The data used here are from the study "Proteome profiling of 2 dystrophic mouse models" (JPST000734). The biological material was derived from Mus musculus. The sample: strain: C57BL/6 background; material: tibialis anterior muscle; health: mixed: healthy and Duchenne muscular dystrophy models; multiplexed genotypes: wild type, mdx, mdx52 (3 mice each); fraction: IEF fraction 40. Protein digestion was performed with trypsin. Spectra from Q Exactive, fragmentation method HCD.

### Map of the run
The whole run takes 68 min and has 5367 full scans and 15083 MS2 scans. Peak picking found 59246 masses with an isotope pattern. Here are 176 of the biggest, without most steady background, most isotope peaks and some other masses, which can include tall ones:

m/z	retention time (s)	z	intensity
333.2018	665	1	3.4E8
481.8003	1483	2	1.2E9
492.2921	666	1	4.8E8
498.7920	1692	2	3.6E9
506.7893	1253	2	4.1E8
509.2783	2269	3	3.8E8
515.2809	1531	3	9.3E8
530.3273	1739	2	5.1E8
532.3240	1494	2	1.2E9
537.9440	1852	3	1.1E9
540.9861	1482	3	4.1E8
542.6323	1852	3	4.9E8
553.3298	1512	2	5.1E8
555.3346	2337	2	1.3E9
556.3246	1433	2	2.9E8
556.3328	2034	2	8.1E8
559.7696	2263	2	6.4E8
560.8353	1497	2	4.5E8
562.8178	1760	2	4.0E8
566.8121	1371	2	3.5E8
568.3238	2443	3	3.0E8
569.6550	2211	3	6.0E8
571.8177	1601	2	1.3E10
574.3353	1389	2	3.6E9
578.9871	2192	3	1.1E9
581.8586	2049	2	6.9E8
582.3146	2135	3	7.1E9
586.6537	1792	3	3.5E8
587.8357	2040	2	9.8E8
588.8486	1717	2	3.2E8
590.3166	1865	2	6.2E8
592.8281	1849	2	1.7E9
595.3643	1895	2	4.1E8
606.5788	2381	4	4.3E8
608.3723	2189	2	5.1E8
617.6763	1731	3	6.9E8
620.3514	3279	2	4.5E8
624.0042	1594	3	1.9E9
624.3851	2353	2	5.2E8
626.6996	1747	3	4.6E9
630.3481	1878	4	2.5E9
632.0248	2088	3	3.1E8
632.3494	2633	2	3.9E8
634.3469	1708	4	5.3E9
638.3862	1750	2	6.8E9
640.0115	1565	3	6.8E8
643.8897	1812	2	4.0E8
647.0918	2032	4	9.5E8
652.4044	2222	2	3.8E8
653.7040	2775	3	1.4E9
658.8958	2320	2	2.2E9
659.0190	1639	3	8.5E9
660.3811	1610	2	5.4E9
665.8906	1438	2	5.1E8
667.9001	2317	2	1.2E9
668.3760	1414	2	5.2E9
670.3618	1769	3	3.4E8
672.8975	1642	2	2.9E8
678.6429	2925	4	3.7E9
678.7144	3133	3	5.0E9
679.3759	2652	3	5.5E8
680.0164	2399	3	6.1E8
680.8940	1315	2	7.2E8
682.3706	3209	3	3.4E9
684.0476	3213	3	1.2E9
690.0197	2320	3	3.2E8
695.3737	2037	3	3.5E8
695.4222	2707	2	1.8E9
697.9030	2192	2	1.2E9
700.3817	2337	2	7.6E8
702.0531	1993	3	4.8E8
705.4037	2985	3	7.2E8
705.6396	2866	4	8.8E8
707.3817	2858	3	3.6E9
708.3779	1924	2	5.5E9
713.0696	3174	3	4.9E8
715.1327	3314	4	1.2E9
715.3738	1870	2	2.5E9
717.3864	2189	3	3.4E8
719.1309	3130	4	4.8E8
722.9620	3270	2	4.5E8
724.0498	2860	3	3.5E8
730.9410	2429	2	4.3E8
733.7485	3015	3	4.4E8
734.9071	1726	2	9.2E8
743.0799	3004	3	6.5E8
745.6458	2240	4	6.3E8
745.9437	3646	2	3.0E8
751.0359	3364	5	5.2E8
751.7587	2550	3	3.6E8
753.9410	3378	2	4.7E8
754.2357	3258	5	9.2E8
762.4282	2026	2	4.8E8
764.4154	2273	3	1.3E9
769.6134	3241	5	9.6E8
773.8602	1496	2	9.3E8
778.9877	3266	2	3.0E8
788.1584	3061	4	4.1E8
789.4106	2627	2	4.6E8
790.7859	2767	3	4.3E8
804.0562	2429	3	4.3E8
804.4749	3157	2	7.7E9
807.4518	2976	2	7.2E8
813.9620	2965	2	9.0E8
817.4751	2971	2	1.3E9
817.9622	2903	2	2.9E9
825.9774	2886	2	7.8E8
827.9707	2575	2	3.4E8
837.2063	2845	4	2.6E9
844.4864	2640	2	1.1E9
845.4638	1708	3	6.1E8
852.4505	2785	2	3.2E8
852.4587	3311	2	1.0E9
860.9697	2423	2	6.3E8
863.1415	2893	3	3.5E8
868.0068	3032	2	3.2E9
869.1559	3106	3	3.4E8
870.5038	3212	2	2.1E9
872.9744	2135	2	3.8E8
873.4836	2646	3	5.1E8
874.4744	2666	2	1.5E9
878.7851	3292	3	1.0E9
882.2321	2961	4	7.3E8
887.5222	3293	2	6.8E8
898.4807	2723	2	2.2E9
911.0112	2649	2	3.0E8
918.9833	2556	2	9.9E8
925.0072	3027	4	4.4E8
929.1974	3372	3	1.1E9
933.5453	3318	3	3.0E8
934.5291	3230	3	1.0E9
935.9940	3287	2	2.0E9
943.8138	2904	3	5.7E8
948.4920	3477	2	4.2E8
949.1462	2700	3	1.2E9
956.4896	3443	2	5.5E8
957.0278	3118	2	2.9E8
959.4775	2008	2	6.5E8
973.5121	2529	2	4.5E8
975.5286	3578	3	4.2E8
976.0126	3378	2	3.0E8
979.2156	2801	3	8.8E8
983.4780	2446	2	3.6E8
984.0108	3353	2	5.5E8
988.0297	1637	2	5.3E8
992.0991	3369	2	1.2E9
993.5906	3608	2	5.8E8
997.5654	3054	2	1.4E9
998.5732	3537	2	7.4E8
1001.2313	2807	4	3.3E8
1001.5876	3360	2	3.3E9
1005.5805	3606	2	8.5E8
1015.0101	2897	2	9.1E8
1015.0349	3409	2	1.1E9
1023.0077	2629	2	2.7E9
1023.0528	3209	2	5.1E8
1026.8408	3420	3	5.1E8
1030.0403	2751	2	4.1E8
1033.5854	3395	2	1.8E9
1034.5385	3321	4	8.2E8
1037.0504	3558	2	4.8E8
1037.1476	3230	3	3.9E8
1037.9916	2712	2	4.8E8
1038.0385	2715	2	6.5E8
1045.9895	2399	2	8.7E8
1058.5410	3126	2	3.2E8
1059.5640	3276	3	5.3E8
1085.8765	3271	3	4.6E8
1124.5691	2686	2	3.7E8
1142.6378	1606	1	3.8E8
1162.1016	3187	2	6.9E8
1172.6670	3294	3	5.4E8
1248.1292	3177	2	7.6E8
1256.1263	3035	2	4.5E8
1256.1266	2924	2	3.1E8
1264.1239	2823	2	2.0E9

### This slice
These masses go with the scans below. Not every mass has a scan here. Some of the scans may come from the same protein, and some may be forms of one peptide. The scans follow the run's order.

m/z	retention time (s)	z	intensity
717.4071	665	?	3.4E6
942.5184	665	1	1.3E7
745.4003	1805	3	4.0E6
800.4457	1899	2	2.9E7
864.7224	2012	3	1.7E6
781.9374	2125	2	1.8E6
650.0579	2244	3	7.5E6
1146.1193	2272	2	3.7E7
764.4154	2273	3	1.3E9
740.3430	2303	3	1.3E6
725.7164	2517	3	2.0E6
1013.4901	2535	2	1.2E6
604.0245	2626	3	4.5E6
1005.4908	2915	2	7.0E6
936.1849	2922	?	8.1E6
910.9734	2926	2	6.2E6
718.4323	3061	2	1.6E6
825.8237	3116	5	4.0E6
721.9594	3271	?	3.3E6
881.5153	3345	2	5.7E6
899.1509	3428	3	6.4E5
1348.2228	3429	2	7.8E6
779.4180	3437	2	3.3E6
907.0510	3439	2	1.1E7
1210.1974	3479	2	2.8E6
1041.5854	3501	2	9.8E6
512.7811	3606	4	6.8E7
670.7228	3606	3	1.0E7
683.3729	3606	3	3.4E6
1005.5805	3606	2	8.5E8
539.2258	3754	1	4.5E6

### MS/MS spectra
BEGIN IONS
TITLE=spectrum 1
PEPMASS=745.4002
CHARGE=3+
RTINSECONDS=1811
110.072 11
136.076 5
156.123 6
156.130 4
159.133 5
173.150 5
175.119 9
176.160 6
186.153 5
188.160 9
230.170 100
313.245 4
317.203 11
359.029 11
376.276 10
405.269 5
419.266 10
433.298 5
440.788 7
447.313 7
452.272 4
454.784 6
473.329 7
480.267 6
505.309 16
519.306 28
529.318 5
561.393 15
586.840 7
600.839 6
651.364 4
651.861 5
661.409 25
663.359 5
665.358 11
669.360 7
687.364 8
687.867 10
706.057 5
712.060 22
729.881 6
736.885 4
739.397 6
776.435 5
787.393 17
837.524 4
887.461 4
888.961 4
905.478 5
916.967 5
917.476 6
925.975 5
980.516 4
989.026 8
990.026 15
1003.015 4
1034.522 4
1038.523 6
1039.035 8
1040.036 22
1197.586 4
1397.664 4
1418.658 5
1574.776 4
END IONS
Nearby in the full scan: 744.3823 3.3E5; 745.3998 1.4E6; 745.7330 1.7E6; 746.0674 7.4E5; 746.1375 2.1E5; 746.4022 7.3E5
Hits:
1. (+229.16)-SYK(+229.16)AEYEEDK(+100.02)GK(+229.16): 0.90
Fragment ions: 136.076 [imm Y] | 230.170 [intact tag] | 317.203 [b1] | 376.276 [y1] | 419.266 [b3^2] | 433.298 [y2] | 452.272 [a2] | 454.784 [b4^2] | 480.267 [b2] | 519.306 [b5^2] | 600.839 [b6^2] | 661.409 [y3] | 665.358 [b7^2] | 729.881 [b8^2] | 739.397 [precursor-H2O^3] | 776.435 [y4] | 787.393 [b9^2] | 837.524 [b3] | 887.461 [y5-H2O] | 905.478 [y5] | 1034.522 [y6] | 1197.586 [y7] | 1397.664 [y9]

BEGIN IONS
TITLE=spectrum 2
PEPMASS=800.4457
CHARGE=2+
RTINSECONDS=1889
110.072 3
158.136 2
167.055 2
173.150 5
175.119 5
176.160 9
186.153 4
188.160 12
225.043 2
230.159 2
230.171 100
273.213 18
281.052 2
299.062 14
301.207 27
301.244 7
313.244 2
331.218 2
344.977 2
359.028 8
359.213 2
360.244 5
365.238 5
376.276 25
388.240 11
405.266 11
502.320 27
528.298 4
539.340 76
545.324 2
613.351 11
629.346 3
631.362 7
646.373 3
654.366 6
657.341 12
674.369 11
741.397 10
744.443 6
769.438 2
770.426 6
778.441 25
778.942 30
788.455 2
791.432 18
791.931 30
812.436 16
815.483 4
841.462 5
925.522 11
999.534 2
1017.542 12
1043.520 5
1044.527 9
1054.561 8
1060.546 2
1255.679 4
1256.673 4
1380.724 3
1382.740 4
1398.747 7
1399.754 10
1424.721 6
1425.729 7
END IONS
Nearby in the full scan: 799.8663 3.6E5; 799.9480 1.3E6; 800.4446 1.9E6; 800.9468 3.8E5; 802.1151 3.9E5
Hits:
1. (+229.16)-SSRN(+0.98)IASDYK(+229.16): 0.55
2. (+229.16)-SSRNIASDYK(+229.16) picked at isotope +1: 0.30
A deamidated peptide is hard to tell from a heavier isotope of the unmodified one.
Fragment ions (first sequence): 230.171 [intact tag] | 376.276 [y1] | 539.340 [y2] | 654.366 [y3] | 741.397 [y4] | 788.455 [b5] | 791.432 [precursor-H2O^2] | 791.931 [precursor-NH3^2] | 812.436 [y5] | 925.522 [y6] | 1044.527 [b8-NH3]

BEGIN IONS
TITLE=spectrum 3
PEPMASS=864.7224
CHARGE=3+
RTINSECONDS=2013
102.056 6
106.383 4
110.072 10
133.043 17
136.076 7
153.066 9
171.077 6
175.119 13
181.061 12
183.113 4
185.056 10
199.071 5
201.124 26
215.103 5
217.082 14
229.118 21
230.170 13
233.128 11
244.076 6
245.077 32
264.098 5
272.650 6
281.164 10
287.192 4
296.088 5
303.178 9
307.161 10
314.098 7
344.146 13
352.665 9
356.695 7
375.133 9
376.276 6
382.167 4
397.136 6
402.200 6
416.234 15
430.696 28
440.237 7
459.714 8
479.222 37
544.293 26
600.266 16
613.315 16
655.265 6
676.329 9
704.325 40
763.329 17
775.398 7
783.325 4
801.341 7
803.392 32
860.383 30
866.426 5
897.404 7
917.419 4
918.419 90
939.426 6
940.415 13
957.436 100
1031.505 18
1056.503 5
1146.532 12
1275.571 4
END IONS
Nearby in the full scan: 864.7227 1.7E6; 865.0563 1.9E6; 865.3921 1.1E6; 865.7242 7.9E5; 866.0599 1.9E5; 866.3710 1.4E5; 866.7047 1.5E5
Hits:
1. (+229.16)-GEQC(+57.02)VDIDEC(+57.02)TVPPYC(+57.02)HQR: 0.99
Fragment ions: 102.056 [imm E] | 110.072 [imm H] | 133.043 [imm C(cam)] | 136.076 [imm Y] | 175.119 [y1] | 183.113 [int. TV-H2O] | 201.124 [int. TV] | 215.103 [int. VD] | 217.082 [int. DE-CO] | 229.118 [int. DI] | 230.170 [intact tag] | 245.077 [int. DE] | 287.192 [b1] | 303.178 [y2] | 344.146 [int. DID] | 375.133 [int. C(+57.02)VD] | 382.167 [y5^2] | 416.234 [b2] | 430.696 [y6^2] | 440.237 [y3] | 479.222 [y7^2] | 544.293 [b3] | 600.266 [y4] | 655.265 [int. PPYC(+57.02)H] | 676.329 [a4] | 704.325 [b4] | 763.329 [y5] | 775.398 [a5] | 783.325 [int. PPYC(+57.02)HQ] | 803.392 [b5] | 860.383 [y6] | 918.419 [b6] | 940.415 [y7-NH3] | 957.436 [y7] | 1031.505 [b7] | 1056.503 [y8] | 1146.532 [b8] | 1275.571 [b9]

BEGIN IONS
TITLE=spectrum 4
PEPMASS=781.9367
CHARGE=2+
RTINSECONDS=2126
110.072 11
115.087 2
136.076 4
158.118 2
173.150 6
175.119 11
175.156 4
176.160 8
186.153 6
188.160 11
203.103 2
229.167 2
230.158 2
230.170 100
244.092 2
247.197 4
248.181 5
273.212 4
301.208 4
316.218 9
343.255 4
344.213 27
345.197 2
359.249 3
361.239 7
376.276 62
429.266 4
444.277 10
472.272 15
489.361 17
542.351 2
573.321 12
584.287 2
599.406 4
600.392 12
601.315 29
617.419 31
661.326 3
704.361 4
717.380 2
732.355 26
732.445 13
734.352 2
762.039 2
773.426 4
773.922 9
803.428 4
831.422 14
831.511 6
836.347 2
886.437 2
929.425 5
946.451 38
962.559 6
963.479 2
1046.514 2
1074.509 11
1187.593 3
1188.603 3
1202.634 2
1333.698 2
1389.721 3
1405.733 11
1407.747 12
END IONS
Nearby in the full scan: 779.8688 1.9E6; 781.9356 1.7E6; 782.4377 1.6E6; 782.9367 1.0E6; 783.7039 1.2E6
Hits:
1. (+229.16)-NQEMVN(+0.98)QIK(+229.16): 0.99
Fragment ions: 230.170 [intact tag] | 244.092 [int. N(+0.98)Q] | 316.218 [a1] | 344.213 [b1] | 359.249 [y1-NH3] | 376.276 [y1] | 444.277 [a2] | 472.272 [b2] | 489.361 [y2] | 573.321 [a3] | 584.287 [b3-NH3] | 599.406 [y3-H2O] | 600.392 [y3-NH3] | 601.315 [b3] | 617.419 [y3] | 704.361 [a4] | 732.355 [b4] | 732.445 [y4] | 773.426 [precursor-NH3^2] | 803.428 [a5] | 831.422 [b5] | 831.511 [y5] | 929.425 [b6-NH3] | 946.451 [b6] | 962.559 [y6] | 1046.514 [a7] | 1074.509 [b7] | 1187.593 [b8] | 1188.603 [b8+i] | 1202.634 [y8-NH3]

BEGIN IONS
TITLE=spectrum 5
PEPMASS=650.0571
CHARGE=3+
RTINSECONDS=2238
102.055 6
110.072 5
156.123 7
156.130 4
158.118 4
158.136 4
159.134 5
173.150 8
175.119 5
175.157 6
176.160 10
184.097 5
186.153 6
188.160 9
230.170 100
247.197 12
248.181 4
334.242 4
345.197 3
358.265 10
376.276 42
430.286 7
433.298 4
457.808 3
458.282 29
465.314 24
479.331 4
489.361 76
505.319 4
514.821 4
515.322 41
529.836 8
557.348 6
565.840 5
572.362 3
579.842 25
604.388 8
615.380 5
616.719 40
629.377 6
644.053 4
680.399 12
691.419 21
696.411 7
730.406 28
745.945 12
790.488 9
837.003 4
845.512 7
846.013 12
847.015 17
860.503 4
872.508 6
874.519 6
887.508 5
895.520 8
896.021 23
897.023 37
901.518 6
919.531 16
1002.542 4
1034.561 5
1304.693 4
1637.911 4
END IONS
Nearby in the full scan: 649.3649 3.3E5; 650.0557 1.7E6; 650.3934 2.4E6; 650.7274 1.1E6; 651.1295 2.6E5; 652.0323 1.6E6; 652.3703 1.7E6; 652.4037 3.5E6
Hits:
1. (+229.16)-K(+100.02)VK(+229.16)DEVSDLK(+229.16): 0.90
Fragment ions: 102.055 [imm E] | 230.170 [intact tag] | 358.265 [y1-H2O] | 376.276 [y1] | 430.286 [a1] | 457.808 [b3^2] | 458.282 [b1] | 489.361 [y2] | 515.322 [b4^2] | 557.348 [b2] | 572.362 [int. VK(+229.16)D] | 579.842 [b5^2] | 604.388 [y3] | 629.377 [b6^2] | 644.053 [precursor-H2O^3] | 691.419 [y4] | 696.411 [y8^2] | 730.406 [b8^2] | 745.945 [y9^2] | 790.488 [y5] | 901.518 [y6-H2O] | 919.531 [y6] | 1034.561 [y7]

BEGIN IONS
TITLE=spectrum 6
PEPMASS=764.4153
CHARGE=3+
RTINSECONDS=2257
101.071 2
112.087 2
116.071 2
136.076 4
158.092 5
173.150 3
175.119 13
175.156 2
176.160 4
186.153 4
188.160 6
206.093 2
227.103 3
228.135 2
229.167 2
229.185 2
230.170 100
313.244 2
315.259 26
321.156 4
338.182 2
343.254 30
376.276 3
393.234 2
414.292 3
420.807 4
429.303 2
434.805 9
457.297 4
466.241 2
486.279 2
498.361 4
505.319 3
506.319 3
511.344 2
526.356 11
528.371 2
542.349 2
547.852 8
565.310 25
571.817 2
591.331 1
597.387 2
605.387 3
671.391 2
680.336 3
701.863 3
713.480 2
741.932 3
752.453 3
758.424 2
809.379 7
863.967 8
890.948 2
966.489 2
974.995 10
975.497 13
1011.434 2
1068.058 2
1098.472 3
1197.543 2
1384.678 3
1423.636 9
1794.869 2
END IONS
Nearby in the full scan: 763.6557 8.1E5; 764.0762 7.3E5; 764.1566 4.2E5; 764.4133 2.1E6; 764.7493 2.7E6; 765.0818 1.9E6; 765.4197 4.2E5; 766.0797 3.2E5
Hits:
1. (+229.16)-LPAK(+229.16)PEVSSDEDVQYR: 0.99
Fragment ions: 101.071 [imm Q] | 112.087 [imm R-NH3] | 136.076 [imm Y] | 158.092 [y1-NH3] | 175.119 [y1] | 227.103 [int. PE] | 228.135 [int. VQ] | 230.170 [intact tag] | 315.259 [a1] | 321.156 [y2-NH3] | 338.182 [y2] | 343.254 [b1] | 429.303 [int. AK(+229.16)] | 434.805 [b4^2] | 466.241 [y3] | 511.344 [b3] | 526.356 [int. PAK(+229.16)] | 547.852 [b6^2] | 565.310 [y4] | 597.387 [b7^2] | 680.336 [y5] | 741.932 [b10^2] | 752.453 [int. PAK(+229.16)PE] | 809.379 [y6] | 863.967 [b12^2] | 890.948 [y13^2] | 966.489 [y15-NH3^2] | 974.995 [y15^2] | 975.497 [y15^2+i] | 1011.434 [y8] | 1098.472 [y9] | 1197.543 [y10] | 1423.636 [y12]

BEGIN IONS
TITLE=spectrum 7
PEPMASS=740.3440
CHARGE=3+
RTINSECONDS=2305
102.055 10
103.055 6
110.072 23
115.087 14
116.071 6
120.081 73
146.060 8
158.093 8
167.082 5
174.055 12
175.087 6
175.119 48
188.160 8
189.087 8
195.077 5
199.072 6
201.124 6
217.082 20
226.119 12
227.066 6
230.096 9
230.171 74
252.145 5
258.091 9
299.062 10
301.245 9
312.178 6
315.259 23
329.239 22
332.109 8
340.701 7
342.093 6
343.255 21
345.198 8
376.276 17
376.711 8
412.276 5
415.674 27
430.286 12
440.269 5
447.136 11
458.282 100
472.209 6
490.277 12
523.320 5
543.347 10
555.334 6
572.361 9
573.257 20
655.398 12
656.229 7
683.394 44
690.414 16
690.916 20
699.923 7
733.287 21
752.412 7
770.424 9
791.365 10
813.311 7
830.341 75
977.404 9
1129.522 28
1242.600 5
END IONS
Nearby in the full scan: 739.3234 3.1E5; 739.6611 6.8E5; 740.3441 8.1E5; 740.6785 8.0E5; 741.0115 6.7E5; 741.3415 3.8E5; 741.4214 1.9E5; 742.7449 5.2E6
Hits:
1. (+229.16)-VEPQSEDDLFPC(+57.02)TC(+57.02)HR: 0.99
Fragment ions: 102.055 [imm E] | 110.072 [imm H] | 120.081 [imm F] | 158.093 [y1-NH3] | 175.119 [y1] | 189.087 [int. SE-CO] | 199.072 [int. SE-H2O] | 217.082 [int. SE] | 226.119 [int. PQ] | 230.096 [int. PC(+57.02)-CO] | 230.171 [intact tag] | 258.091 [int. PC(+57.02)] | 301.245 [a1] | 312.178 [y2] | 329.239 [b1] | 332.109 [int. SED] | 415.674 [y6^2] | 430.286 [a2] | 440.269 [b2-H2O] | 447.136 [int. SEDD] | 458.282 [b2] | 472.209 [y3] | 555.334 [b3] | 573.257 [y4] | 655.398 [a4] | 656.229 [int. PC(+57.02)TC(+57.02)H] | 683.394 [b4] | 733.287 [y5] | 752.412 [b5-H2O] | 770.424 [b5] | 813.311 [y6-NH3] | 830.341 [y6] | 977.404 [y7] | 1129.522 [b8] | 1242.600 [b9]

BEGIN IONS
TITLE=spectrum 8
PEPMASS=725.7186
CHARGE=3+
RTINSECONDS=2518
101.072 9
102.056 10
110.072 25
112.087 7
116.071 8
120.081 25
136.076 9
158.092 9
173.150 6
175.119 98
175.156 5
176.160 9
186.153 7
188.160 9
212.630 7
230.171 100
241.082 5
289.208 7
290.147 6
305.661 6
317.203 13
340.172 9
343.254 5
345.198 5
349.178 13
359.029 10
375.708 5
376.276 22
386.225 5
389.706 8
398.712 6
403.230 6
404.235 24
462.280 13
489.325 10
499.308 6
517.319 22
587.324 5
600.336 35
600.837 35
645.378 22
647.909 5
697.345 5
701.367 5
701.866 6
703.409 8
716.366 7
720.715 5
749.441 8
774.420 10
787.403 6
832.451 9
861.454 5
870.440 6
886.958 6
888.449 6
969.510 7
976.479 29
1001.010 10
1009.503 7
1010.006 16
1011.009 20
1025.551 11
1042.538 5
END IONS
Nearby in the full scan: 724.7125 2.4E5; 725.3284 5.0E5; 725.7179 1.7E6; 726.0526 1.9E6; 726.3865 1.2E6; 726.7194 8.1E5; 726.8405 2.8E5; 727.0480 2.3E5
Hits:
1. (+229.16)-SSLQQ(+0.98)SDFEYK(+229.16)LDR: 0.98
Fragment ions: 101.072 [imm Q] | 102.056 [imm E] | 112.087 [imm R-NH3] | 120.081 [imm F] | 136.076 [imm Y] | 158.092 [y1-NH3] | 175.119 [y1] | 230.171 [intact tag] | 289.208 [a1] | 290.147 [y2] | 317.203 [b1] | 386.225 [b2-H2O] | 403.230 [y3] | 404.235 [b2] | 462.280 [y5^2] | 489.325 [a3] | 499.308 [b3-H2O] | 517.319 [b3] | 600.336 [y7^2] | 600.837 [y7^2+i] | 645.378 [b4] | 701.367 [y9^2] | 701.866 [y9^2+i] | 749.441 [int. YK(+229.16)LD] | 774.420 [b5] | 861.454 [b6] | 886.958 [b11^2] | 976.479 [b7] | 1001.010 [b13^2]

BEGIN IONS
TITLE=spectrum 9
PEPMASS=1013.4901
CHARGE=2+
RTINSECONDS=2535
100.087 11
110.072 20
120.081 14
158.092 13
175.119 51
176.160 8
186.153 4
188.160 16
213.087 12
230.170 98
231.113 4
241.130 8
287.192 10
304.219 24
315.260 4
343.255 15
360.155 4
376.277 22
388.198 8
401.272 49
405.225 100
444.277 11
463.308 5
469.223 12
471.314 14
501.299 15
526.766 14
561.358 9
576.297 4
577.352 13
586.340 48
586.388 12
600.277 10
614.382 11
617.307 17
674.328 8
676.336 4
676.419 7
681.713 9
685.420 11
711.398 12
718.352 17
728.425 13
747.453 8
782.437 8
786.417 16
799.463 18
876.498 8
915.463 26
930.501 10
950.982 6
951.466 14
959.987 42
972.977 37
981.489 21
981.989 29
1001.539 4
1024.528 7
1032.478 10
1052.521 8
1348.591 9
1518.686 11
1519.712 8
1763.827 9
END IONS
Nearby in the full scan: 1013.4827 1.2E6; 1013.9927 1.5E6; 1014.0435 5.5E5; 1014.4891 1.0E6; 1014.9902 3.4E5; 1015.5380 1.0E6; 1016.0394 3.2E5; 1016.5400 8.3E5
Hits:
1. (+229.16)-GR(+0.98)GLNAMANETPDFM(+15.99)R: 0.90
Fragment ions: 120.081 [imm F] | 158.092 [y1-NH3] | 175.119 [y1] | 230.170 [intact tag] | 287.192 [b1] | 405.225 [y3-CH4SO] | 444.277 [b2] | 469.223 [y3] | 501.299 [b3] | 586.388 [a4] | 614.382 [b4] | 617.307 [y5-CH4SO] | 711.398 [b5-NH3] | 718.352 [y6-CH4SO] | 728.425 [b5] | 782.437 [b6-NH3] | 799.463 [b6] | 930.501 [b7] | 981.489 [precursor-CH4SO^2] | 981.989 [precursor-CH4SO^2+i] | 1001.539 [b8] | 1032.478 [y9-CH4SO] | 1348.591 [y12-CH4SO]

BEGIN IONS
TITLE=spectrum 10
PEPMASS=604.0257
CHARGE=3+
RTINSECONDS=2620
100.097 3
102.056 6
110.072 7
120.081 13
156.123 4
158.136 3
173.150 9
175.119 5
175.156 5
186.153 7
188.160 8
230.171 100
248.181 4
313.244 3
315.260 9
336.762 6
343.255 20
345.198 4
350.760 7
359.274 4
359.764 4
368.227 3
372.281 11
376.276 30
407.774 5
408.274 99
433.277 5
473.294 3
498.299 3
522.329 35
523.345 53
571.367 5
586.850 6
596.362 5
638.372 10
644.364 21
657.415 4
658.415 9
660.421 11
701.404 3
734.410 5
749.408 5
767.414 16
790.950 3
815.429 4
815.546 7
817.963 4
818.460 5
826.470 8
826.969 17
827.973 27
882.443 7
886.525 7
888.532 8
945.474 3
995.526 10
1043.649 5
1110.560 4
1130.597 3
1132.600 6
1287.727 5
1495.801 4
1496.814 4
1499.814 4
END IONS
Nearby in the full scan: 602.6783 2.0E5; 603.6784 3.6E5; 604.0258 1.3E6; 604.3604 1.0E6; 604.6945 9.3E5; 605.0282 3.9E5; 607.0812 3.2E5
Hits:
1. (+229.16)-LK(+229.16)DIDEDFK(+229.16): 0.99
Fragment ions: 102.056 [imm E] | 120.081 [imm F] | 230.171 [intact tag] | 315.260 [a1] | 343.255 [b1] | 350.760 [b2^2] | 376.276 [y1] | 408.274 [b3^2] | 473.294 [int. K(+229.16)D] | 522.329 [b5^2] | 523.345 [y2] | 586.850 [b6^2] | 638.372 [y3] | 644.364 [b7^2] | 701.404 [int. K(+229.16)DID] | 734.410 [y8^2] | 749.408 [y4-H2O] | 767.414 [y4] | 815.546 [b3] | 882.443 [y5] | 995.526 [y6] | 1043.649 [b5] | 1110.560 [y7] | 1287.727 [b7]

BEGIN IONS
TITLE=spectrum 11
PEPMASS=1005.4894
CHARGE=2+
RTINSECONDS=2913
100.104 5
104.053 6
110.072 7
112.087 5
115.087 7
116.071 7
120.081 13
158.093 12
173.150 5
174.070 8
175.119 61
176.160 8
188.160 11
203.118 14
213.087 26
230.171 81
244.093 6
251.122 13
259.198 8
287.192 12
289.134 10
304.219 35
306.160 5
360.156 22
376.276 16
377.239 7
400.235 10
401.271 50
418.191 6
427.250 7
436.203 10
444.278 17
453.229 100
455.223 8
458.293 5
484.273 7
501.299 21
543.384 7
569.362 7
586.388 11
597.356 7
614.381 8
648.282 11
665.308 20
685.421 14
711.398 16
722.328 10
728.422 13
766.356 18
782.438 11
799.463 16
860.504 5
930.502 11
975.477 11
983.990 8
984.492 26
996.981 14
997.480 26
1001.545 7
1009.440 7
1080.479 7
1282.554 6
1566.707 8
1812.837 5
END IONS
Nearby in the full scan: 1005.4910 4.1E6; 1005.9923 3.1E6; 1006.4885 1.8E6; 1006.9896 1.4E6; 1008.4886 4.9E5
Relative to scan 9, this peptide measures about 16.00 Da lighter. The peaks in common include that scan's b2, b3, b4, b5, b6, b7, b8 and y1. Shifted by that mass: that scan's y3 to 453.229.
Hits:
1. (+229.16)-GR(+0.98)GLNAMANETPDFMR: 0.90
Fragment ions: 104.053 [imm M] | 112.087 [imm R-NH3] | 120.081 [imm F] | 158.093 [y1-NH3] | 175.119 [y1] | 213.087 [int. PD] | 230.171 [intact tag] | 244.093 [int. NE] | 259.198 [a1] | 287.192 [b1] | 289.134 [y2-NH3] | 306.160 [y2] | 360.156 [int. PDF] | 427.250 [b2-NH3] | 436.203 [y3-NH3] | 444.278 [b2] | 453.229 [y3] | 484.273 [b3-NH3] | 501.299 [b3] | 586.388 [a4] | 597.356 [b4-NH3] | 614.381 [b4] | 648.282 [y5-NH3] | 665.308 [y5] | 711.398 [b5-NH3] | 728.422 [b5] | 766.356 [y6] | 782.438 [b6-NH3] | 799.463 [b6] | 930.502 [b7] | 996.981 [precursor-NH3^2] | 997.480 [precursor-NH3^2+i] | 1001.545 [b8] | 1009.440 [y8] | 1080.479 [y9] | 1282.554 [y11] | 1566.707 [y14]

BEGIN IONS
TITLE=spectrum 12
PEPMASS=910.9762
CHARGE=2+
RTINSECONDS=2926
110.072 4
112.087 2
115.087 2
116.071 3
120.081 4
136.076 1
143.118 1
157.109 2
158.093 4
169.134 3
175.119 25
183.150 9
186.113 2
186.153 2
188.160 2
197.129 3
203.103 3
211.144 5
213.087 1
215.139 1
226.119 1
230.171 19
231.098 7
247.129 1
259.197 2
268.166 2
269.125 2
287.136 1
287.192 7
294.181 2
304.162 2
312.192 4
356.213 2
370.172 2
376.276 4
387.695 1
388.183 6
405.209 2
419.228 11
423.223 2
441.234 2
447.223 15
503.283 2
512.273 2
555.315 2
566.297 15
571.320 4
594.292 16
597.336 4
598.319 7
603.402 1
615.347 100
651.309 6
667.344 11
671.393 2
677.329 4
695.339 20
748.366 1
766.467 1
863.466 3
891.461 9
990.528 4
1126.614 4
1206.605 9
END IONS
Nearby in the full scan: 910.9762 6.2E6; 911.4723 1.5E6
Hits:
1. (+229.16)-GC(+57.02)FTPVVTDPITER: 0.99
Fragment ions: 112.087 [imm R-NH3] | 120.081 [imm F] | 157.109 [y1-H2O] | 158.093 [y1-NH3] | 169.134 [int. PV-CO] | 175.119 [y1] | 183.150 [int. PI-CO] | 197.129 [int. PV] | 203.103 [int. TE-CO] | 211.144 [int. PI] | 213.087 [int. DP] | 215.139 [int. IT] | 230.171 [intact tag] | 231.098 [int. TE] | 259.197 [a1] | 287.136 [y2-NH3] | 287.192 [b1] | 294.181 [int. PIT-H2O] | 304.162 [y2] | 312.192 [int. PIT] | 388.183 [y3-NH3] | 405.209 [y3] | 419.228 [a2] | 441.234 [int. PITE] | 447.223 [b2] | 512.273 [int. PVVTD] | 566.297 [a3] | 594.292 [b3] | 597.336 [y5-H2O] | 598.319 [y5-NH3] | 615.347 [y5] | 667.344 [a4] | 677.329 [b4-H2O] | 695.339 [b4] | 863.466 [a6] | 891.461 [b6] | 990.528 [b7] | 1126.614 [y10] | 1206.605 [b9]

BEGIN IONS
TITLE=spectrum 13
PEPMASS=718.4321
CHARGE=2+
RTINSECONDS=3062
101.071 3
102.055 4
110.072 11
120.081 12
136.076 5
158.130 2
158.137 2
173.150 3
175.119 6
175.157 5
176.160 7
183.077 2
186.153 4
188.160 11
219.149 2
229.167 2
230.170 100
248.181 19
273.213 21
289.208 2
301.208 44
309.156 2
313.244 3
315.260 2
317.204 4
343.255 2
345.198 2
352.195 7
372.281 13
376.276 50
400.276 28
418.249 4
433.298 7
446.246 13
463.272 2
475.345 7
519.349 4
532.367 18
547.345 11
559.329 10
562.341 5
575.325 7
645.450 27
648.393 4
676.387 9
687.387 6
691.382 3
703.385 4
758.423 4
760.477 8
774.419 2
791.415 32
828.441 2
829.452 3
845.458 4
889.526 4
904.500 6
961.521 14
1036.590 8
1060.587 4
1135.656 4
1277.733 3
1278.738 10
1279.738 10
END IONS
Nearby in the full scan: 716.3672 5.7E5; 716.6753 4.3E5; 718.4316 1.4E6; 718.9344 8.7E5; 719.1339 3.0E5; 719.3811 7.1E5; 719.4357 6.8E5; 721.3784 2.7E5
Hits:
1. (+229.16)-AVFEDLGVK(+229.16): 0.99
Fragment ions: 102.055 [imm E] | 120.081 [imm F] | 230.170 [intact tag] | 273.213 [a1] | 301.208 [b1] | 372.281 [a2] | 376.276 [y1] | 400.276 [b2] | 475.345 [y2] | 519.349 [a3] | 532.367 [y3] | 547.345 [b3] | 559.329 [y8-H2O^2] | 645.450 [y4] | 648.393 [a4] | 676.387 [b4] | 760.477 [y5] | 791.415 [b5] | 889.526 [y6] | 904.500 [b6] | 961.521 [b7] | 1036.590 [y7] | 1060.587 [b8] | 1135.656 [y8]

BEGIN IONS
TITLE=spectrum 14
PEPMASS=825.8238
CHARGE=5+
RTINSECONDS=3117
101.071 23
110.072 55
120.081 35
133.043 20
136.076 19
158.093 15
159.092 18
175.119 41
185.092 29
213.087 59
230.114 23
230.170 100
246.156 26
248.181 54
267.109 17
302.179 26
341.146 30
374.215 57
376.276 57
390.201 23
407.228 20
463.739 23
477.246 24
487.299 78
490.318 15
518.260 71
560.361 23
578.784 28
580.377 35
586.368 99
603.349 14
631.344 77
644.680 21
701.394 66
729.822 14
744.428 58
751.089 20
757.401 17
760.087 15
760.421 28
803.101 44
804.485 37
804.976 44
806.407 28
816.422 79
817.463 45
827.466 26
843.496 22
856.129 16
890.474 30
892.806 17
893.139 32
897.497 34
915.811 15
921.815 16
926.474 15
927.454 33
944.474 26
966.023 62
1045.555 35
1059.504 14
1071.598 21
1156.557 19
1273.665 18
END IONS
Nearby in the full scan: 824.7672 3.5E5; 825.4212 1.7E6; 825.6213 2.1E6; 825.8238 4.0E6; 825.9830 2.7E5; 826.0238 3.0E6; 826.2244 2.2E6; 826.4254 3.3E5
Hits:
1. (+229.16)-C(+57.02)QILVSDIDYK(+229.16)HPLHEWTC(+57.02)LPDQN(+0.98)DVIQAR picked at isotope +2: 0.90
Fragment ions: 101.071 [imm Q] | 110.072 [imm H] | 133.043 [imm C(cam)] | 136.076 [imm Y] | 158.093 [y1-NH3] | 159.092 [imm W] | 175.119 [y1] | 185.092 [int. PD-CO] | 213.087 [int. PD] | 230.170 [intact tag] | 246.156 [y2] | 267.109 [int. HE] | 341.146 [int. PDQ] | 374.215 [y3] | 390.201 [b1] | 463.739 [y8-H2O^2] | 477.246 [int. PLHE] | 487.299 [y4] | 518.260 [b2] | 578.784 [y10^2] | 586.368 [y5] | 603.349 [a3] | 631.344 [b3] | 701.394 [y6] | 744.428 [b4] | 760.087 [b15^3] | 760.421 [b15^3+i] | 803.101 [b16^3] | 816.422 [y7] | 843.496 [b5] | 897.497 [b11^2] | 926.474 [y8-H2O] | 927.454 [y8-NH3] | 944.474 [y8] | 966.023 [b12^2] | 1045.555 [b7] | 1059.504 [y9] | 1156.557 [y10] | 1273.665 [b9]

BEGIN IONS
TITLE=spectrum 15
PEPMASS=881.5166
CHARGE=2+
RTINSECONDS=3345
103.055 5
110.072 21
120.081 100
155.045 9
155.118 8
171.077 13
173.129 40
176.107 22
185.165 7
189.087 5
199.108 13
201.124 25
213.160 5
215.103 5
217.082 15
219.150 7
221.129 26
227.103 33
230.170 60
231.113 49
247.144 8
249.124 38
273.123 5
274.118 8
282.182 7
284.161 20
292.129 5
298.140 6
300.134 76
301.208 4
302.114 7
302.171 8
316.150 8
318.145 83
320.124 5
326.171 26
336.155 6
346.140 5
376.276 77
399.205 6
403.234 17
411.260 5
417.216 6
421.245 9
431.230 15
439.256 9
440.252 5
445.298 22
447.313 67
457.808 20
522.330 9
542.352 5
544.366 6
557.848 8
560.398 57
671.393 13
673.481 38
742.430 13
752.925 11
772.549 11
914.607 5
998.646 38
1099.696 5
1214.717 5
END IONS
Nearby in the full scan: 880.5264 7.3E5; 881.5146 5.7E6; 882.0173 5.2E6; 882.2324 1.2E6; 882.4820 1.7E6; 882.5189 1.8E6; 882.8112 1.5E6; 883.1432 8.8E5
Hits:
1. FTSIVDTPEVILAK(+229.16): 0.98
Fragment ions: 120.081 [imm F] | 171.077 [int. TS-H2O] | 173.129 [int. SI-CO] | 185.165 [int. IV-CO] | 189.087 [int. TS] | 199.108 [int. TP] | 201.124 [int. SI] | 213.160 [int. IV] | 215.103 [int. VD] | 217.082 [int. DT] | 221.129 [a2] | 227.103 [int. PE] | 230.170 [intact tag] | 231.113 [b2-H2O] | 249.124 [b2] | 284.161 [int. TSI-H2O] | 298.140 [int. VDT-H2O] | 302.171 [int. TSI] | 316.150 [int. VDT] | 318.145 [b3-H2O] | 326.171 [int. PEV] | 336.155 [b3] | 376.276 [y1] | 431.230 [b4-H2O] | 439.256 [int. PEVI] | 447.313 [y2] | 560.398 [y3] | 673.481 [y4] | 772.549 [y5] | 998.646 [y7] | 1099.696 [y8] | 1214.717 [y9]

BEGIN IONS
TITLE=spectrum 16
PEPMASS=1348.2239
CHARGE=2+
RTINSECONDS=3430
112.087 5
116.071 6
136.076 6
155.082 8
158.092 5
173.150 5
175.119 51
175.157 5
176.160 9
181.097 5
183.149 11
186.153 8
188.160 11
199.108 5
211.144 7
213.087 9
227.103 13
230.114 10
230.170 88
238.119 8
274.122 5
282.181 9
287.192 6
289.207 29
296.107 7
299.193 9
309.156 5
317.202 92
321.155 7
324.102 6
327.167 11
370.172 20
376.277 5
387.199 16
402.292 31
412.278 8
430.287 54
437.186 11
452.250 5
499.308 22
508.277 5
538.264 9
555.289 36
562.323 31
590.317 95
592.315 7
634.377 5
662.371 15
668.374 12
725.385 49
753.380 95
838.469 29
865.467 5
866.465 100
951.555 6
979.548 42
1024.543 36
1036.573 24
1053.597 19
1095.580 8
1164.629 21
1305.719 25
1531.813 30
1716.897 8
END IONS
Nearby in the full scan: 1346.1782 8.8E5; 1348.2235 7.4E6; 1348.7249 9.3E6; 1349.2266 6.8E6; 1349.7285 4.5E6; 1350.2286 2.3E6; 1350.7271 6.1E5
Hits:
1. (+229.16)-SIC(+57.02)YLLGQPEPLAPGTTLPAPDR: 0.99
Fragment ions: 112.087 [imm R-NH3] | 136.076 [imm Y] | 155.082 [int. PG] | 158.092 [y1-NH3] | 175.119 [y1] | 183.149 [int. PL-CO] | 199.108 [int. PE-CO] | 211.144 [int. PL] | 213.087 [int. PD] | 227.103 [int. PE] | 230.170 [intact tag] | 274.122 [int. IC(+57.02)] | 282.181 [int. PLA] | 289.207 [a1] | 296.107 [int. C(+57.02)Y-CO] | 317.202 [b1] | 324.102 [int. C(+57.02)Y] | 327.167 [int. APGT] | 370.172 [y3-NH3] | 387.199 [y3] | 402.292 [a2] | 412.278 [b2-H2O] | 430.287 [b2] | 437.186 [int. IC(+57.02)Y] | 508.277 [int. PEPLA] | 538.264 [y5-NH3] | 555.289 [y5] | 562.323 [a3] | 590.317 [b3] | 668.374 [y6] | 725.385 [a4] | 753.380 [b4] | 838.469 [a5] | 866.465 [b5] | 951.555 [a6] | 979.548 [b6] | 1024.543 [y10] | 1036.573 [b7] | 1095.580 [y11] | 1164.629 [b8] | 1305.719 [y13] | 1531.813 [y15] | 1716.897 [y17]

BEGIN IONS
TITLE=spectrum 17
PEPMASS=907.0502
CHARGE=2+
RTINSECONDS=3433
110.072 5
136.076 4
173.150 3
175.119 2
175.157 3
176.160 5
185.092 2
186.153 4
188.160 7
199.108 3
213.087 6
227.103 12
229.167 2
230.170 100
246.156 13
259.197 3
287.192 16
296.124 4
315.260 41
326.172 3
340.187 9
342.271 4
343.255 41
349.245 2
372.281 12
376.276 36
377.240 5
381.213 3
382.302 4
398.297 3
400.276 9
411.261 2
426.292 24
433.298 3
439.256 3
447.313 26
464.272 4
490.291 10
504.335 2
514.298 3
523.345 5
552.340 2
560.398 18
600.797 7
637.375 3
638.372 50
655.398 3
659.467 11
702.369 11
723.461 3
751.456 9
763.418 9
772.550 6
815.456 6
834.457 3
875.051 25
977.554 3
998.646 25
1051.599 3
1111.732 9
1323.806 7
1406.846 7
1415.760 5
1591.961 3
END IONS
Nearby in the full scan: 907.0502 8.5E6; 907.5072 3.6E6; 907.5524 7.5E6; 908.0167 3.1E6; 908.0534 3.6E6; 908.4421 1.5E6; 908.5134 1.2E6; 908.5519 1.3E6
Hits:
1. (+229.16)-IM(+15.99)PDIPEIVLAK(+229.16): 0.99
Fragment ions: 230.170 [intact tag] | 315.260 [a1] | 326.172 [int. PDI] | 340.187 [int. IPE] | 343.255 [b1] | 376.276 [y1] | 426.292 [b2-CH4SO] | 439.256 [int. PEIV] | 447.313 [y2] | 490.291 [b2] | 523.345 [b3-CH4SO] | 552.340 [int. PEIVL] | 560.398 [y3] | 638.372 [b4-CH4SO] | 659.467 [y4] | 702.369 [b4] | 751.456 [b5-CH4SO] | 772.550 [y5] | 815.456 [b5] | 875.051 [precursor-CH4SO^2] | 977.554 [b7-CH4SO] | 998.646 [y7] | 1111.732 [y8] | 1323.806 [y10] | 1406.846 [y11-CH4SO]

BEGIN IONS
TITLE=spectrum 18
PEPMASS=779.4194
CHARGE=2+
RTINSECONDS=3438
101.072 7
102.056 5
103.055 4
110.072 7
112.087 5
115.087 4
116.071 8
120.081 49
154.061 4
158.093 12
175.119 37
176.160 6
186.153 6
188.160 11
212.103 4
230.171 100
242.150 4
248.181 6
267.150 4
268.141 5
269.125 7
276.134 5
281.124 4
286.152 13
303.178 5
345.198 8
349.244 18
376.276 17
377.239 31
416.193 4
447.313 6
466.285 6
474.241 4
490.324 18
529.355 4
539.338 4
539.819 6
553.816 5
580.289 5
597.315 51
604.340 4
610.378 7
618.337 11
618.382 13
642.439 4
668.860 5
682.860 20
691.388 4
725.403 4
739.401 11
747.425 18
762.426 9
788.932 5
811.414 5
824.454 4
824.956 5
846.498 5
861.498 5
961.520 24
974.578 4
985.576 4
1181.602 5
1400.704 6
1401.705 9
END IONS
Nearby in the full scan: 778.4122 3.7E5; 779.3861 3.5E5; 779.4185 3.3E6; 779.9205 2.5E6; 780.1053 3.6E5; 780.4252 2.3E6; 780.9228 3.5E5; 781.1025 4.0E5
Hits:
1. (+229.16)-FLQEVDFFQR: 0.99
Fragment ions: 101.072 [imm Q] | 102.056 [imm E] | 112.087 [imm R-NH3] | 120.081 [imm F] | 158.093 [y1-NH3] | 175.119 [y1] | 230.171 [intact tag] | 242.150 [int. LQ] | 276.134 [int. FQ] | 286.152 [y2-NH3] | 303.178 [y2] | 349.244 [a1] | 377.239 [b1] | 490.324 [b2] | 580.289 [y4-NH3] | 597.315 [y4] | 618.382 [b3] | 747.425 [b4] | 811.414 [y6] | 846.498 [b5] | 961.520 [b6] | 1181.602 [y9]

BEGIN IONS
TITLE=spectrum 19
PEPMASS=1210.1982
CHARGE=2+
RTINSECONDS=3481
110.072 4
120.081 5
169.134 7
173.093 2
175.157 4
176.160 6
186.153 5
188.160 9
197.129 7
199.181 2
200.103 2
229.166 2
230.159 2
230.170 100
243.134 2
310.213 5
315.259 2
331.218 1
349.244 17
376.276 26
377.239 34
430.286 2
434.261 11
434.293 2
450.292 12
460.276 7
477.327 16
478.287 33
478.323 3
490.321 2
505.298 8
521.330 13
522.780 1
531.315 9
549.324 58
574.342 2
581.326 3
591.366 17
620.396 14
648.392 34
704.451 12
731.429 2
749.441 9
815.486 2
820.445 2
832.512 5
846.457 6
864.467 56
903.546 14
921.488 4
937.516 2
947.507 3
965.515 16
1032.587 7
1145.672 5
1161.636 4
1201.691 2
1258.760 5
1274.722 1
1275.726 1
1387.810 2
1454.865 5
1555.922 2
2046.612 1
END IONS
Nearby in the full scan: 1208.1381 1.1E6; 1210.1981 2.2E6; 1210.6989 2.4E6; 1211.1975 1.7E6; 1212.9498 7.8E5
Hits:
1. (+229.16)-FTAVTDTPVLLQ(+0.98)AQLNTK(+229.16): 0.99
Fragment ions: 120.081 [imm F] | 169.134 [int. PV-CO] | 173.093 [int. TA] | 197.129 [int. PV] | 200.103 [int. AQ] | 230.170 [intact tag] | 243.134 [int. LQ(+0.98)] | 310.213 [int. PVL] | 349.244 [a1] | 376.276 [y1] | 377.239 [b1] | 450.292 [a2] | 460.276 [b2-H2O] | 477.327 [y2] | 478.287 [b2] | 521.330 [a3] | 531.315 [b3-H2O] | 549.324 [b3] | 574.342 [y3-NH3] | 591.366 [y3] | 620.396 [a4] | 648.392 [b4] | 704.451 [y4] | 731.429 [b5-H2O] | 749.441 [b5] | 815.486 [y5-NH3] | 832.512 [y5] | 846.457 [b6-H2O] | 864.467 [b6] | 903.546 [y6] | 937.516 [a7] | 947.507 [b7-H2O] | 965.515 [b7] | 1032.587 [y7] | 1145.672 [y8] | 1161.636 [b9] | 1201.691 [precursor-NH3^2] | 1258.760 [y9] | 1274.722 [b10] | 1275.726 [b10+i] | 1387.810 [b11] | 1555.922 [y12]

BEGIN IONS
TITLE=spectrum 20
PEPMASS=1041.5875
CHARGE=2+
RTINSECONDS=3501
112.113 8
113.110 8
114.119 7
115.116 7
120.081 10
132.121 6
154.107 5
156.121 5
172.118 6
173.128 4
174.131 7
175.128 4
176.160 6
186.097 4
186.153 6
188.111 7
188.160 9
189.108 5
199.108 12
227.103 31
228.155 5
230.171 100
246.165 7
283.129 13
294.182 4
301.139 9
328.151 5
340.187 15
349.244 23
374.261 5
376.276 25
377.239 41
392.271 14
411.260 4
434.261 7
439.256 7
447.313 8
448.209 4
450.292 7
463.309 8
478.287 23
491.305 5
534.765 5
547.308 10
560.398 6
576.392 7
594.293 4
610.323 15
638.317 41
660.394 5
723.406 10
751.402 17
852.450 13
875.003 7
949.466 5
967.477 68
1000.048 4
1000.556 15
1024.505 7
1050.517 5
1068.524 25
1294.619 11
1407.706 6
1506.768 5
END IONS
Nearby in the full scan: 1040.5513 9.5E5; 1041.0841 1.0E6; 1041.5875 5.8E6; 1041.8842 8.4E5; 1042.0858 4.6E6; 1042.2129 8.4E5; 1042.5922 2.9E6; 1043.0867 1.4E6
Hits: unidentified

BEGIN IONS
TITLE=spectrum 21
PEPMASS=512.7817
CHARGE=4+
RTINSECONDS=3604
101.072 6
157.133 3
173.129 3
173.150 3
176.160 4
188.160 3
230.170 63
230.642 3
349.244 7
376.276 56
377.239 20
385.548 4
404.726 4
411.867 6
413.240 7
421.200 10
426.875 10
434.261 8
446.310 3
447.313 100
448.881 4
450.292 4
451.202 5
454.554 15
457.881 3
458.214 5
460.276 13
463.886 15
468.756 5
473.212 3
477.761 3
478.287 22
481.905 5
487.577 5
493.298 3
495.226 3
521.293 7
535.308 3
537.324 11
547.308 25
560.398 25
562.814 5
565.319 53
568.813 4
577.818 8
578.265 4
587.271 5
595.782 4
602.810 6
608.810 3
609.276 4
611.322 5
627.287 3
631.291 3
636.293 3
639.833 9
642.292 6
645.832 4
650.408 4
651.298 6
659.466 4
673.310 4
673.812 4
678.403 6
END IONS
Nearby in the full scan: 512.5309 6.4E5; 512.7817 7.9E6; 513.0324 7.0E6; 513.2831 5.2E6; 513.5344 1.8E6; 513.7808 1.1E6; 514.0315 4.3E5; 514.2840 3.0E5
Hits:
1. (+229.16)-FTSITDSLEQVLAK(+229.16) with a calcium ion in place of two protons (+37.947 Da) (unlocalised): 0.90
Fragment ions: 101.072 [imm Q] | 230.170 [intact tag] | 349.244 [a1] | 376.276 [y1] | 377.239 [b1] | 447.313 [y2] | 450.292 [a2] | 460.276 [b2-H2O] | 468.756 [y6-H2O^2] | 477.761 [y6^2] | 478.287 [b2] | 537.324 [a3] | 547.308 [b3-H2O] | 560.398 [y3] | 565.319 [b3] | 568.813 [y8-H2O^2] | 577.818 [y8^2] | 650.408 [a4] | 659.466 [y4] | 678.403 [b4]

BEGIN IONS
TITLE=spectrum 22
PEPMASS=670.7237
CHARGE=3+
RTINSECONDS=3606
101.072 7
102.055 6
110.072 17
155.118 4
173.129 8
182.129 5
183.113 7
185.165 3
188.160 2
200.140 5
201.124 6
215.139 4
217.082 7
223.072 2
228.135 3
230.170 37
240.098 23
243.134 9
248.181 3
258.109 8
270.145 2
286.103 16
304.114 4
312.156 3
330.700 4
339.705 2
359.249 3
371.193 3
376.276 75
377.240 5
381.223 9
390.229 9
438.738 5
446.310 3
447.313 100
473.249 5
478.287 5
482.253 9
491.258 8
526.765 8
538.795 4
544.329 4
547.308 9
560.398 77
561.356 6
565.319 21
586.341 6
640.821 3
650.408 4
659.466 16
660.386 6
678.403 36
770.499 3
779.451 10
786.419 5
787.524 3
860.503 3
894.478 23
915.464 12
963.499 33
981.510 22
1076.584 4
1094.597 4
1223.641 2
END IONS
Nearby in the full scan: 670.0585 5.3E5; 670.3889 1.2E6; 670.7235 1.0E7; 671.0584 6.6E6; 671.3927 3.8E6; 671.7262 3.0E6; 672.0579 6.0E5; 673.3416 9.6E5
Compared with scan 21, this peptide measures about 37.95 Da lighter. Recurring here: scan 21's b1, b2, b3, b4, y1, y2, y3 and y4.
Hits:
1. (+229.16)-FTSITDSLEQVLAK(+229.16): 0.99
Fragment ions: 101.072 [imm Q] | 102.055 [imm E] | 173.129 [int. SI-CO] | 183.113 [int. SI-H2O] | 200.140 [int. QV-CO] | 201.124 [int. SI] | 215.139 [int. IT] | 217.082 [int. TD] | 228.135 [int. QV] | 230.170 [intact tag] | 240.098 [int. EQ-H2O] | 243.134 [int. LE] | 258.109 [int. EQ] | 286.103 [int. TDS-H2O] | 304.114 [int. TDS] | 359.249 [y1-NH3] | 371.193 [int. LEQ] | 376.276 [y1] | 377.240 [b1] | 447.313 [y2] | 478.287 [b2] | 547.308 [b3-H2O] | 560.398 [y3] | 565.319 [b3] | 650.408 [a4] | 659.466 [y4] | 660.386 [b4-H2O] | 678.403 [b4] | 770.499 [y5-NH3] | 779.451 [b5] | 787.524 [y5] | 894.478 [b6] | 963.499 [b7-H2O] | 981.510 [b7] | 1076.584 [b8-H2O] | 1094.597 [b8] | 1223.641 [b9]

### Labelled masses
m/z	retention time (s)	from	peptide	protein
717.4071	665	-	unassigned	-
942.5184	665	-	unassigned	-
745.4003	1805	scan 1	(+229.16)-SYK(+229.16)AEYEEDK(+100.02)GK(+229.16)	Neb
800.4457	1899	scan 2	(+229.16)-SSRN(+0.98)IASDYK(+229.16) (uncertain)	Neb
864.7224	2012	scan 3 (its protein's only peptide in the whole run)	(+229.16)-GEQC(+57.02)VDIDEC(+57.02)TVPPYC(+57.02)HQR	Efemp1 (rests on one peptide)
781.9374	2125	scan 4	(+229.16)-NQEMVN(+0.98)QIK(+229.16)	Neb
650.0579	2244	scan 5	(+229.16)-K(+100.02)VK(+229.16)DEVSDLK(+229.16)	Neb
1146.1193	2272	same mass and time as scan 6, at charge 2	(+229.16)-LPAK(+229.16)PEVSSDEDVQYR	Hadha
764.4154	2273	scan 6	(+229.16)-LPAK(+229.16)PEVSSDEDVQYR	Hadha
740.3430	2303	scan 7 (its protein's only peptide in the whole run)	(+229.16)-VEPQSEDDLFPC(+57.02)TC(+57.02)HR	Poglut2 (rests on one peptide)
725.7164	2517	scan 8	(+229.16)-SSLQQ(+0.98)SDFEYK(+229.16)LDR	Neb
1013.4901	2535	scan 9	(+229.16)-GR(+0.98)GLNAMANETPDFM(+15.99)R	Neb
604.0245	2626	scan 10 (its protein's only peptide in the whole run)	(+229.16)-LK(+229.16)DIDEDFK(+229.16)	Atl2 (rests on one peptide)
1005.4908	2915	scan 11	(+229.16)-GR(+0.98)GLNAMANETPDFMR	Neb
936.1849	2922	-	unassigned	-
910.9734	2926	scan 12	(+229.16)-GC(+57.02)FTPVVTDPITER	Neb
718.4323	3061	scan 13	(+229.16)-AVFEDLGVK(+229.16)	Hadha
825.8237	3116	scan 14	(+229.16)-C(+57.02)QILVSDIDYK(+229.16)HPLHEWTC(+57.02)LPDQN(+0.98)DVIQAR picked at isotope +2	Neb
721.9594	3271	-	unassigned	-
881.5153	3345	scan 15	FTSIVDTPEVILAK(+229.16)	Neb
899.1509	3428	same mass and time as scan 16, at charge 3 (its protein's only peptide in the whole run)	(+229.16)-SIC(+57.02)YLLGQPEPLAPGTTLPAPDR	Rnf123 (rests on one peptide)
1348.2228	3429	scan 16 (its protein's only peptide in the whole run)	(+229.16)-SIC(+57.02)YLLGQPEPLAPGTTLPAPDR	Rnf123 (rests on one peptide)
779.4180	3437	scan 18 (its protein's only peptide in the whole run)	(+229.16)-FLQEVDFFQR	Ints4 (rests on one peptide)
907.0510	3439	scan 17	(+229.16)-IM(+15.99)PDIPEIVLAK(+229.16)	Neb
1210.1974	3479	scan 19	(+229.16)-FTAVTDTPVLLQ(+0.98)AQLNTK(+229.16)	Neb
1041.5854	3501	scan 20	unassigned	-
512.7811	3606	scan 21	(+229.16)-FTSITDSLEQVLAK(+229.16) + a calcium ion in place of two protons (+37.947 Da) (site open)	Neb
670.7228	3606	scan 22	(+229.16)-FTSITDSLEQVLAK(+229.16)	Neb
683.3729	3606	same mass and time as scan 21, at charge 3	(+229.16)-FTSITDSLEQVLAK(+229.16) and a calcium ion in place of two protons (+37.947 Da), position not fixed by the fragments	Neb
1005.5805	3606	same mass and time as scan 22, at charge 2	(+229.16)-FTSITDSLEQVLAK(+229.16)	Neb
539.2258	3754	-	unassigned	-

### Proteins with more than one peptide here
- Scans 1, 2, 4, 5, 8, 9, 11, 12, 14, 15, 17, 19, 21 and 22: 12 peptides of Nebulin (Neb, A0A571BF58). These scans cover residues 699-710, 744-761, 1317-1326, 2001-2012, 3666-3679, 3825-3854, 4395-4408, 5104-5112, 6261-6270, 6332-6345, 6780-6795 and 7299-7312 of its 7523 residues.
- Scans 6 and 13: 2 peptides of Trifunctional enzyme subunit alpha, mitochondrial (Hadha, Q8BMS1). These scans cover residues 447-455 and 661-676 of its 763 residues.